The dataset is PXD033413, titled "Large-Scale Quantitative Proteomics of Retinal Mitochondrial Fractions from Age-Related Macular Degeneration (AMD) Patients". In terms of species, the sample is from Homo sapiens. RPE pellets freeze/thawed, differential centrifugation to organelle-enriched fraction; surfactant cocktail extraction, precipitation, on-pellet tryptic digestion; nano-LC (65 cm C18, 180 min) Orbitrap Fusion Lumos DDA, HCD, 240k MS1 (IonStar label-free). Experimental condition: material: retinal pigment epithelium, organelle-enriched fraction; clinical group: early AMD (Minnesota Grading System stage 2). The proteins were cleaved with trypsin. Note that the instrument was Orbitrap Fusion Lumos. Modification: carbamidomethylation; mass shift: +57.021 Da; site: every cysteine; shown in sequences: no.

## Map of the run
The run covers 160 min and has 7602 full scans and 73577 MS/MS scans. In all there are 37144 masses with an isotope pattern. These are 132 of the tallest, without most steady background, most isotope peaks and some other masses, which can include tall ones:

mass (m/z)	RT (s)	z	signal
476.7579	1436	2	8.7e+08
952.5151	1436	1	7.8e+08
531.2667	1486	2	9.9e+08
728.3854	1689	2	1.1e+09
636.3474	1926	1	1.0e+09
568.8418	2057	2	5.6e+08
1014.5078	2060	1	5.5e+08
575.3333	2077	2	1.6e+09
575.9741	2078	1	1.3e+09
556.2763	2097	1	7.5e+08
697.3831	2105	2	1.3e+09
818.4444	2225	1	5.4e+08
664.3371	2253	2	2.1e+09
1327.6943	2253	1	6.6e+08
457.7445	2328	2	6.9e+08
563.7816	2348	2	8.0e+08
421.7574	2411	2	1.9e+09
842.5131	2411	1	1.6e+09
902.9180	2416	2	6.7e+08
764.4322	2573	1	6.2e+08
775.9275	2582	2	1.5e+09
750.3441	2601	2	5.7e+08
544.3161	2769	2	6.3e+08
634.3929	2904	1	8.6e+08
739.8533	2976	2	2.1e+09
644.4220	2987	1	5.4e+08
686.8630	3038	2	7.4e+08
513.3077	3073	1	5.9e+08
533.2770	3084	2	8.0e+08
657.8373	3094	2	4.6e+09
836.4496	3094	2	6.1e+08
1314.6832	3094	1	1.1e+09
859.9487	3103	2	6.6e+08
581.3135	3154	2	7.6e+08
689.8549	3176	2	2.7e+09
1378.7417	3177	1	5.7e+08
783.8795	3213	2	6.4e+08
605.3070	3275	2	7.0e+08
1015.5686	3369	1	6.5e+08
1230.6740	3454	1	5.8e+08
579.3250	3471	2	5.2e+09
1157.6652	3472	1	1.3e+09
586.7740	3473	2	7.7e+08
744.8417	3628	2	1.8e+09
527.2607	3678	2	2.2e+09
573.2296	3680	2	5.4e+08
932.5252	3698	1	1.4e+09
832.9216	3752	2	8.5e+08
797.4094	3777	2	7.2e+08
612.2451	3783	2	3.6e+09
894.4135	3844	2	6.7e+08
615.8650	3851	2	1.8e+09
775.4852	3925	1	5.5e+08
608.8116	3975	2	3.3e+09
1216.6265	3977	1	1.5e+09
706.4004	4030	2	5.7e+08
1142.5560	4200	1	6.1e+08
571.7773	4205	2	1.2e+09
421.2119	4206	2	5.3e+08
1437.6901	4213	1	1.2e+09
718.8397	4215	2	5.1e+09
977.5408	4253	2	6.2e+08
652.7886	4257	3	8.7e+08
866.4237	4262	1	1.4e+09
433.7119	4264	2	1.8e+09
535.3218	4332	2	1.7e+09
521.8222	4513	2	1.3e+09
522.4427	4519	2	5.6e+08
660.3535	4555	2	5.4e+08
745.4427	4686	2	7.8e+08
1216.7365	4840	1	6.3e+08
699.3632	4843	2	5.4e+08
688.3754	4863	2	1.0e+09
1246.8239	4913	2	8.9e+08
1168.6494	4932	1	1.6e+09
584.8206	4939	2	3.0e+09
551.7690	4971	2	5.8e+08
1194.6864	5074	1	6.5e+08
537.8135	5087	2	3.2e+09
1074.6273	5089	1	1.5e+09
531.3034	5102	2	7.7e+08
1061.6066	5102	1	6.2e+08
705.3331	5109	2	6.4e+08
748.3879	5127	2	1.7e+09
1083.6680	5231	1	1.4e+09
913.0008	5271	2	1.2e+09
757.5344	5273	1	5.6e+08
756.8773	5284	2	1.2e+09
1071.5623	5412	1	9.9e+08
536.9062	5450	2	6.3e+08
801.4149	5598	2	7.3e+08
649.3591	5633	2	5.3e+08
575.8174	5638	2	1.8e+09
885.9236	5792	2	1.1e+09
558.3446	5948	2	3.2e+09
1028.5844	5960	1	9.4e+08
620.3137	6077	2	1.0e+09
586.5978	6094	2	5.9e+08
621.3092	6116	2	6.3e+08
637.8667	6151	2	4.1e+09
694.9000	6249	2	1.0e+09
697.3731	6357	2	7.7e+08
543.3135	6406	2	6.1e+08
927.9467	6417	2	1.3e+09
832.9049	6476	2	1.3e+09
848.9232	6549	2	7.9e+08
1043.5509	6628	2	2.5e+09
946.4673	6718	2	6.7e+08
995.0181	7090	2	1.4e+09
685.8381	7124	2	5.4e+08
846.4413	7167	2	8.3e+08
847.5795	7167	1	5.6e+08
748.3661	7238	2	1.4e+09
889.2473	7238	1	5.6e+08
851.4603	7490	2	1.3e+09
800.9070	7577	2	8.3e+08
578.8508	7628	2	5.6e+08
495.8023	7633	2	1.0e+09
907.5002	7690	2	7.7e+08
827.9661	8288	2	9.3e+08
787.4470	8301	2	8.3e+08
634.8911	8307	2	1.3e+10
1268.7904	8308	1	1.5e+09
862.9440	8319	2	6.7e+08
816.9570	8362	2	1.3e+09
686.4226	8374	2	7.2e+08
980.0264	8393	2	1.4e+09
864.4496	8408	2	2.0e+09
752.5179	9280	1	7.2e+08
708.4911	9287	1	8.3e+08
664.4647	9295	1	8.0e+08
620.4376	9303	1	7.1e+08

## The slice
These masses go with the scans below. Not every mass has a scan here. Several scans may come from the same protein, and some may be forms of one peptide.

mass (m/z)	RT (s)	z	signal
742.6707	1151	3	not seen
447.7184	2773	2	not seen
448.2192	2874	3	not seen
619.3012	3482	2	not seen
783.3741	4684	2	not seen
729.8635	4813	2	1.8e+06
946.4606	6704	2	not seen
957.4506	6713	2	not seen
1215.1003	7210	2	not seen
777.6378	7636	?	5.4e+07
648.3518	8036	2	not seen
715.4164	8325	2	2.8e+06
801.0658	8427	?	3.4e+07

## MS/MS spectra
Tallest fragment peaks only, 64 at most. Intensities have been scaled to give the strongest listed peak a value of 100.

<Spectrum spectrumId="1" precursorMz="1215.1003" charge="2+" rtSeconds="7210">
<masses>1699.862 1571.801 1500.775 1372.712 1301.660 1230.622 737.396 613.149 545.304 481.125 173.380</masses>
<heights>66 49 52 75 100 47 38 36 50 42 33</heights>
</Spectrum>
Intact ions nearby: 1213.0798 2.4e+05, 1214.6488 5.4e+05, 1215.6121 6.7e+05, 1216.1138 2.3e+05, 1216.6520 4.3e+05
Candidate sequences:
#1 ELQEMVQAQAASGEELAVAVAER (probable, 90%)
Source protein: Retinaldehyde-binding protein 1 (RLBP1, P12271)
Ions assigned: 545.304 -> y5 | 1230.622 -> y12 | 1301.660 -> y13 | 1372.712 -> y14 | 1500.775 -> y15 | 1571.801 -> y16 | 1699.862 -> y17

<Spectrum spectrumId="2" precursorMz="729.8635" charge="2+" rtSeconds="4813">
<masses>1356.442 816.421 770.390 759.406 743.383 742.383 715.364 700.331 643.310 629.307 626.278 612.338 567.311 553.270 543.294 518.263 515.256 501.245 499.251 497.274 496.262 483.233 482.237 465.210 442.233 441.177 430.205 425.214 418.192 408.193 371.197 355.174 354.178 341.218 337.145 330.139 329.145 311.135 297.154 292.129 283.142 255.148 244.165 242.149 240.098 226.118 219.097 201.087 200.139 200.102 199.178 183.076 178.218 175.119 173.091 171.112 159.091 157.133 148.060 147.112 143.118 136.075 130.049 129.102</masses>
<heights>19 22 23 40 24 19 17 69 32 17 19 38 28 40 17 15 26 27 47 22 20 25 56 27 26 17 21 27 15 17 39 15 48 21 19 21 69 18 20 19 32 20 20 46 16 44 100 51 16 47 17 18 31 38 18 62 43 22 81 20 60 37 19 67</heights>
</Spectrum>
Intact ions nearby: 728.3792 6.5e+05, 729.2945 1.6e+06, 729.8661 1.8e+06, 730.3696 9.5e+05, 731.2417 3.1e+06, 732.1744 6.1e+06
Candidate sequences:
#1 AVAEQLFGPQAQAE (confident, 99%)
Source protein: Retinaldehyde-binding protein 1 (RLBP1, P12271)
Ions assigned: 148.060 -> y1 | 219.097 -> y2 | 418.192 -> y4 | 643.310 -> y6 | 700.331 -> y7 | 171.112 -> b2 | 242.149 -> b3 | 371.197 -> b4 | 499.251 -> b5 | 612.338 -> b6 | 759.406 -> b7 | 816.421 -> b8 | 130.049 -> y1-H2O | 201.087 -> y2-H2O | 329.145 -> y3-H2O | 626.278 -> y6-NH3 | 742.383 -> b7-NH3 | 143.118 -> a2 | 200.102 -> int QA | 226.118 -> int PQ | 283.142 -> int GPQ | 297.154 -> int PQA | 354.178 -> int GPQA | 425.214 -> int PQAQ | 430.205 -> int FGPQ | 518.263 -> int EQLF

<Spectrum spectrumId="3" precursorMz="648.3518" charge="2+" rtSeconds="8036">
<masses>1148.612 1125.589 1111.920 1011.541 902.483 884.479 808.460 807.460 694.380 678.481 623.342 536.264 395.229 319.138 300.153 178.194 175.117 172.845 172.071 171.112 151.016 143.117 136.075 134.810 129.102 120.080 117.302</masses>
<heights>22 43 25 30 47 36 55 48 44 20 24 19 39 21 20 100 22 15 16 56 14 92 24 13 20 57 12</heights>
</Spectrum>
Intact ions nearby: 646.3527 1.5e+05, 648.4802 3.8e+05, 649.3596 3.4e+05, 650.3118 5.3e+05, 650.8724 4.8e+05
Candidate sequences:
#1 AVNGFLADLFTK (confident, 99%)
Source protein: GATOR1 complex protein DEPDC5 (DEPDC5, O75140)
Ions assigned: 395.229 -> y3 | 623.342 -> y5 | 694.380 -> y6 | 807.460 -> y7 | 1011.541 -> y9 | 1125.589 -> y10 | 171.112 -> b2 | 129.102 -> y1-H2O | 143.117 -> a2 | 172.071 -> int NG | 300.153 -> int LAD | 319.138 -> int NGF | 120.080 -> imm. F

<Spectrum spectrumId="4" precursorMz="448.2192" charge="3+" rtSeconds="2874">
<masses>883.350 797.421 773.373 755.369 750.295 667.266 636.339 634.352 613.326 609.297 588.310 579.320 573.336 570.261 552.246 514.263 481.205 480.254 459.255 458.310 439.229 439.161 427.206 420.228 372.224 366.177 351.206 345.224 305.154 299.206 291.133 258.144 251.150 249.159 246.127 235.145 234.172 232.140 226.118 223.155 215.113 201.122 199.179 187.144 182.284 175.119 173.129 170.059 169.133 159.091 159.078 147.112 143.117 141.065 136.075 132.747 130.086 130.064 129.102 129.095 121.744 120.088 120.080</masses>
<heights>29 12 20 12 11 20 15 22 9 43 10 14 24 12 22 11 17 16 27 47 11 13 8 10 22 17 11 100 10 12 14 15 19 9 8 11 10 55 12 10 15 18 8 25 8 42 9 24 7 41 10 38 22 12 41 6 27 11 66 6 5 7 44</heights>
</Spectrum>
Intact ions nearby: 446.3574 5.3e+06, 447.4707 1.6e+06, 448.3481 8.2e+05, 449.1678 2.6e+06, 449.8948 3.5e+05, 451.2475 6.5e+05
Candidate sequences:
#1 HLTSMATSYFGK (confident, 99%)
Source protein: Golgi apparatus membrane protein TVP23 homolog B (TVP23B, Q9NYZ1) (or a close relative)
Ions assigned: 147.112 -> y1 | 351.206 -> y3 | 514.263 -> y4 | 773.373 -> y7 | 251.150 -> b2 | 439.229 -> b4 | 570.261 -> b5 | 129.102 -> y1-H2O | 130.086 -> y1-NH3 | 755.369 -> y7-H2O | 223.155 -> a2 | 120.080 -> imm. F | 136.075 -> imm. Y
Further peaks fit a co-eluting peptide: DLHDANTDLIGR (3+, m/z 447.22): 175.119 -> y1 | 232.140 -> y2 | 345.224 -> y3 | 366.177 -> b3 | 458.310 -> y4 | 481.205 -> b4 | 573.336 -> y5

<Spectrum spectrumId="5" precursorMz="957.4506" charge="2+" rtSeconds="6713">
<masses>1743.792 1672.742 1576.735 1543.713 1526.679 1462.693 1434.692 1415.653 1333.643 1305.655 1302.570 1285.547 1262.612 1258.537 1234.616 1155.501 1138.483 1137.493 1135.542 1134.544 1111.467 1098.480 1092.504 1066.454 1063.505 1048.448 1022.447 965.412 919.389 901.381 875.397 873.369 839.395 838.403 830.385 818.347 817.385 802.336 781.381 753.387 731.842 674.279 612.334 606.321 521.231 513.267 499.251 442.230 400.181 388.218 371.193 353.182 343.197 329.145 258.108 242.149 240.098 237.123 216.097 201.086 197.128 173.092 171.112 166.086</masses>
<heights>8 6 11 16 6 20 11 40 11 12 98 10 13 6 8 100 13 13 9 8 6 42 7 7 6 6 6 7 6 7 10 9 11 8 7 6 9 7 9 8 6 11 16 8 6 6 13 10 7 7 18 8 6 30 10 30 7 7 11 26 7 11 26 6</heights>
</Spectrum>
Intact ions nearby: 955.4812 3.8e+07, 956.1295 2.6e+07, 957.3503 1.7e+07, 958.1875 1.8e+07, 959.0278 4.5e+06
Against scan 2, this peptide measures about 455.17 Da heavier. Recurring here: that scan's b2, b3, b4, b5 and b6. Shifted by that mass: scan 2's y2 to 674.279 (y6 here), y4 to 873.369 (y8 here), y6 to 1098.480 (y10 here), y7 to 1155.501 (y11 here).
Candidate sequences:
#1 AVAEQLFGPQAQAENTAF, carrying a sodium ion in place of a proton (+21.982 Da) at an undetermined site (probable, 90%)
Source protein: Retinaldehyde-binding protein 1 (RLBP1, P12271)
Ions assigned: 166.086 -> y1 | 237.123 -> y2 | 674.279 -> y6 | 802.336 -> y7 | 873.369 -> y8 | 1098.480 -> y10 | 1155.501 -> y11 | 1302.570 -> y12 | 1415.653 -> y13 | 1543.713 -> y14 | 1672.742 -> y15 | 1743.792 -> y16 | 171.112 -> b2 | 242.149 -> b3 | 371.193 -> b4 | 499.251 -> b5 | 612.334 -> b6 | 1462.693 -> b14 | 1576.735 -> b15 | 1137.493 -> y11-H2O | 1138.483 -> y11-NH3 | 1285.547 -> y12-NH3 | 1526.679 -> y14-NH3 | 353.182 -> b4-H2O | 343.197 -> a4 | 1434.692 -> a14 | 173.092 -> int TA | 201.086 -> int AE | 216.097 -> int NT | 240.098 -> int EQ-H2O | 258.108 -> int EQ | 329.145 -> int AEQ | 442.230 -> int AEQL

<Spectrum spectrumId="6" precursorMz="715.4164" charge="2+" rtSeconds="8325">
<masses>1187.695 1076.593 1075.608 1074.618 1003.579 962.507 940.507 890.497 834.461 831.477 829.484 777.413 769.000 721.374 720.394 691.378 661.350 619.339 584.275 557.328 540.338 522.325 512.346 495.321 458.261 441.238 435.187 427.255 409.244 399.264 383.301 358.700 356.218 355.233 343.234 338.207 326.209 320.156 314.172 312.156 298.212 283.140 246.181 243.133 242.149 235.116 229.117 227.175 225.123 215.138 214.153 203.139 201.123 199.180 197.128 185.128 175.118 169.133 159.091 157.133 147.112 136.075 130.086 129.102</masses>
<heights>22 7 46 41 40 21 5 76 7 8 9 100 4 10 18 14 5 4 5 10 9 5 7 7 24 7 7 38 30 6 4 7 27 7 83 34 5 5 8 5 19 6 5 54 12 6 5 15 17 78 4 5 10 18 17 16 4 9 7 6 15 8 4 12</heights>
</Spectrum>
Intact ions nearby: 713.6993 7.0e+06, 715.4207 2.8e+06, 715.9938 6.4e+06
Candidate sequences:
#1 EILALIGYVDPVK (confident, 99%)
Source protein: Calcium-independent phospholipase A2-gamma (PNPLA8, Q9NP80)
Ions assigned: 147.112 -> y1 | 246.181 -> y2 | 343.234 -> y3 | 458.261 -> y4 | 557.328 -> y5 | 720.394 -> y6 | 777.413 -> y7 | 890.497 -> y8 | 1003.579 -> y9 | 1074.618 -> y10 | 1187.695 -> y11 | 243.133 -> b2 | 356.218 -> b3 | 427.255 -> b4 | 540.338 -> b5 | 129.102 -> y1-H2O | 130.086 -> y1-NH3 | 326.209 -> y3-NH3 | 441.238 -> y4-NH3 | 225.123 -> b2-H2O | 338.207 -> b3-H2O | 409.244 -> b4-H2O | 522.325 -> b5-H2O | 215.138 -> a2 | 512.346 -> a5 | 157.133 -> int LA-CO | 169.133 -> int PV-CO | 185.128 -> int LA | 197.128 -> int PV | 199.180 -> int IL-CO | 227.175 -> int IL | 298.212 -> int ILA | 312.156 -> int VDP | 355.233 -> int ALIG | 435.187 -> int GYVD | 136.075 -> imm. Y

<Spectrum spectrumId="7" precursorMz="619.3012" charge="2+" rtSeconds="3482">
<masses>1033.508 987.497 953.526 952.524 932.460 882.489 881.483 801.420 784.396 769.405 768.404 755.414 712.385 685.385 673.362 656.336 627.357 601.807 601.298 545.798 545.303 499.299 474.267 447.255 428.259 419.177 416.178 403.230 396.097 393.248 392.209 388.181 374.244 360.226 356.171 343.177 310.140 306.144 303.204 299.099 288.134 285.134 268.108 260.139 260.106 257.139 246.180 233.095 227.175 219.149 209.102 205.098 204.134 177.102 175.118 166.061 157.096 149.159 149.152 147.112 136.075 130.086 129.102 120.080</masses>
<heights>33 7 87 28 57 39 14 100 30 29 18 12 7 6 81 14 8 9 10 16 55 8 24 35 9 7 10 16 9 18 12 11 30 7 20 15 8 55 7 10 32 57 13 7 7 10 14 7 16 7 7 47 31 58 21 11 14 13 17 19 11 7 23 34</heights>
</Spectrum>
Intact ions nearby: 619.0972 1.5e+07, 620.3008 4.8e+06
Candidate sequences:
#1 GFTMQQAAS[Formyl]LR (probable, 90%)
Source protein: Retinaldehyde-binding protein 1 (RLBP1, P12271)
Ions assigned: 175.118 -> y1 | 403.230 -> y3 | 474.267 -> y4 | 545.303 -> y5 | 673.362 -> y6 | 801.420 -> y7 | 932.460 -> y8 | 1033.508 -> y9 | 205.098 -> b2 | 306.144 -> b3 | 656.336 -> y6-NH3 | 784.396 -> y7-NH3 | 392.209 -> y7-H2O^2 | 288.134 -> b3-H2O | 419.177 -> b4-H2O | 177.102 -> a2 | 233.095 -> int TM | 260.106 -> int MQ | 120.080 -> imm. F

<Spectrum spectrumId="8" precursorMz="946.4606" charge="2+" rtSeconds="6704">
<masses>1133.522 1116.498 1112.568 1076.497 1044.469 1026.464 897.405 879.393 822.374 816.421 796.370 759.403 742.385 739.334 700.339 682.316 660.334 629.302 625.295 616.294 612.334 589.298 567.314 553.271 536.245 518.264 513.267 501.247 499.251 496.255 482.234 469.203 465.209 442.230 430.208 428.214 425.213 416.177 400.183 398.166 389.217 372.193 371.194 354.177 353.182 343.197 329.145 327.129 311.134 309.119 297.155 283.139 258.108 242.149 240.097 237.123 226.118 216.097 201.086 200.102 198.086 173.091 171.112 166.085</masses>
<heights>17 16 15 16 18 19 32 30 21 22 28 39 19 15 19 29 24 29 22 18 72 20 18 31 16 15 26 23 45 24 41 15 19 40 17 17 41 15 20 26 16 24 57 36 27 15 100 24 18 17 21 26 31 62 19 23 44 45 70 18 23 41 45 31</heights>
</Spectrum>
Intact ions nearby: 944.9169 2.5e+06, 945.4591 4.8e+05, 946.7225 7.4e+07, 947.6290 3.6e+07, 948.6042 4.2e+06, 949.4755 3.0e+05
Against scan 5, this peptide measures about 21.98 Da lighter. Shared peaks include scan 5's b2, b3, b4, b5, b6, y1 and y2. Shifted by that mass: that scan's y10 to 1076.497, y11 to 1133.522.
Candidate sequences:
#1 AVAEQLFGPQAQAENTAF (confident, 99%)
Source protein: Retinaldehyde-binding protein 1 (RLBP1, P12271)
Ions assigned: 166.085 -> y1 | 237.123 -> y2 | 1076.497 -> y10 | 1133.522 -> y11 | 171.112 -> b2 | 242.149 -> b3 | 371.194 -> b4 | 499.251 -> b5 | 612.334 -> b6 | 759.403 -> b7 | 816.421 -> b8 | 1112.568 -> b11 | 1116.498 -> y11-NH3 | 353.182 -> b4-H2O | 343.197 -> a4 | 283.139 -> int GPQ | 297.155 -> int PQA | 311.134 -> int AEQ-H2O | 329.145 -> int AEQ | 354.177 -> int GPQA | 389.217 -> int QLF | 400.183 -> int AQAE | 416.177 -> int AENT | 425.213 -> int PQAQ | 428.214 -> int VAEQ | 430.208 -> int FGPQ | 442.230 -> int AEQL | 625.295 -> int PQAQAE

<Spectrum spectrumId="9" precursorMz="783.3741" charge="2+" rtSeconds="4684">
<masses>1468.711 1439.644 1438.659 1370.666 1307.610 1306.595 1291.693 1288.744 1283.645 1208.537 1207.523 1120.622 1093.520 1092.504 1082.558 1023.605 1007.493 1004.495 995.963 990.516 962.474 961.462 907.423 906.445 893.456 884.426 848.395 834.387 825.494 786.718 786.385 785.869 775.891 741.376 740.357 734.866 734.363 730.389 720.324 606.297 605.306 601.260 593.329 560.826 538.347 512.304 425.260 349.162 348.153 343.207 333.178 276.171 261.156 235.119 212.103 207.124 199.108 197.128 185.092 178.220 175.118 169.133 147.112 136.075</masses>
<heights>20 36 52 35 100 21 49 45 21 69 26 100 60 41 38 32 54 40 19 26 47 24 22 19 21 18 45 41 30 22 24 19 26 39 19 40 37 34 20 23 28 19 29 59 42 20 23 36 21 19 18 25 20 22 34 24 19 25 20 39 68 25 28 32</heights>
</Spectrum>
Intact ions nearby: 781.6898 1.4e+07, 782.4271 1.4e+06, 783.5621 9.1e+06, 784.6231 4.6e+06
Candidate sequences:
#1 KMVDMLQDS[Formyl]FPAR (possible, 40%)
Source protein: Retinaldehyde-binding protein 1 (RLBP1, P12271), if the peptide is right
Ions assigned: 175.118 -> y1 | 343.207 -> y3 | 605.306 -> y5 | 720.324 -> y6 | 848.395 -> y7 | 1092.504 -> y9 | 1207.523 -> y10 | 1306.595 -> y11 | 961.462 -> b8

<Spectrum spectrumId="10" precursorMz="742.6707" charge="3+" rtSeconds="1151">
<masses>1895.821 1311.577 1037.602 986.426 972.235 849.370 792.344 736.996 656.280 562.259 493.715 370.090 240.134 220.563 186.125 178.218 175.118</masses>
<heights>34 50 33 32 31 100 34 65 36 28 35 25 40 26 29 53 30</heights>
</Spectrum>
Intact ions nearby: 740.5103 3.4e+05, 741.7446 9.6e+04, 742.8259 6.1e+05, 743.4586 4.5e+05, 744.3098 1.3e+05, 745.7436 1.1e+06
Candidate sequences:
#1 KEDEEGKVGPGNHGTEGSGGER (probable, 90%)
Source protein: Translocation protein SEC62 (SEC62, Q99442)
Ions assigned: 175.118 -> y1 | 562.259 -> y6 | 792.344 -> y8 | 849.370 -> y9 | 986.426 -> y10 | 493.715 -> y10^2 | 1311.577 -> y14 | 656.280 -> y14^2 | 240.134 -> b2-H2O | 736.996 -> parent-NH3^3 | 186.125 -> int GK

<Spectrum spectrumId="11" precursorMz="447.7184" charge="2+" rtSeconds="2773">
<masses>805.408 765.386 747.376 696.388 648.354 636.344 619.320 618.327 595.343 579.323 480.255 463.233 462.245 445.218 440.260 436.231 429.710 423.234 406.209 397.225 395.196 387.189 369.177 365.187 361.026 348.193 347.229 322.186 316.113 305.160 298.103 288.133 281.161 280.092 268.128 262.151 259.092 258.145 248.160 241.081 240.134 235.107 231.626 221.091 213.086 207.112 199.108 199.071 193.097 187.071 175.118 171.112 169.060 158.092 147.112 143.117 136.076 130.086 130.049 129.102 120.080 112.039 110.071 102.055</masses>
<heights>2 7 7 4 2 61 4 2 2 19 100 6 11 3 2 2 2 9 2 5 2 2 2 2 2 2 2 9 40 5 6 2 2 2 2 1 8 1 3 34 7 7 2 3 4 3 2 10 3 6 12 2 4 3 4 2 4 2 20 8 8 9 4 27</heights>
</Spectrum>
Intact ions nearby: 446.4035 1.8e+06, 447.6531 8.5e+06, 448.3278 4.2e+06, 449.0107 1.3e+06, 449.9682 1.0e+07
Candidate sequences:
#1 [Acetyl]-SEGVGTFR (confident, 99%)
Source protein: Retinaldehyde-binding protein 1 (RLBP1, P12271)
Ions assigned: 175.118 -> y1 | 322.186 -> y2 | 423.234 -> y3 | 480.255 -> y4 | 579.323 -> y5 | 636.344 -> y6 | 765.386 -> y7 | 130.049 -> b1 | 259.092 -> b2 | 316.113 -> b3 | 158.092 -> y1-NH3 | 305.160 -> y2-NH3 | 406.209 -> y3-NH3 | 462.245 -> y4-H2O | 463.233 -> y4-NH3 | 231.626 -> y4-H2O^2 | 281.161 -> y5-H2O^2 | 619.320 -> y6-NH3 | 747.376 -> y7-H2O | 241.081 -> b2-H2O | 298.103 -> b3-H2O | 102.055 -> a1 | 169.060 -> int EG-H2O | 187.071 -> int EG | 240.134 -> int VGT-H2O | 258.145 -> int VGT | 120.080 -> imm. F

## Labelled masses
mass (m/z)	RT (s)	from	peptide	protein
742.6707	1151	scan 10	KEDEEGKVGPGNHGTEGSGGER	SEC62
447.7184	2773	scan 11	[Acetyl]-SEGVGTFR	RLBP1
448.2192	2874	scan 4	HLTSMATSYFGK	TVP23B (or a close relative)
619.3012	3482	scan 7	GFTMQQAAS[Formyl]LR	RLBP1
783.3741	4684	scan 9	KMVDMLQDS[Formyl]FPAR (only a guess)	RLBP1, if the peptide is right
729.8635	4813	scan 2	AVAEQLFGPQAQAE	RLBP1
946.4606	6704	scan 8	AVAEQLFGPQAQAENTAF	RLBP1
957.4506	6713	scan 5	AVAEQLFGPQAQAENTAF with a sodium ion in place of a proton (+21.982 Da) (unlocalised)	RLBP1
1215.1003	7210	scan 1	ELQEMVQAQAASGEELAVAVAER	RLBP1
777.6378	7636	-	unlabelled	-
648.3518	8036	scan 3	AVNGFLADLFTK	DEPDC5
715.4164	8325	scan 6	EILALIGYVDPVK	PNPLA8
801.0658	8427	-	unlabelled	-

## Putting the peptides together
- Scans 1, 2, 5, 7, 8 and 11: 5 peptides of Retinaldehyde-binding protein 1 (RLBP1, P12271). These scans cover residues 2-9, 65-87, 206-216 and 300-317 of its 317 residues. Scan 9 may belong here too.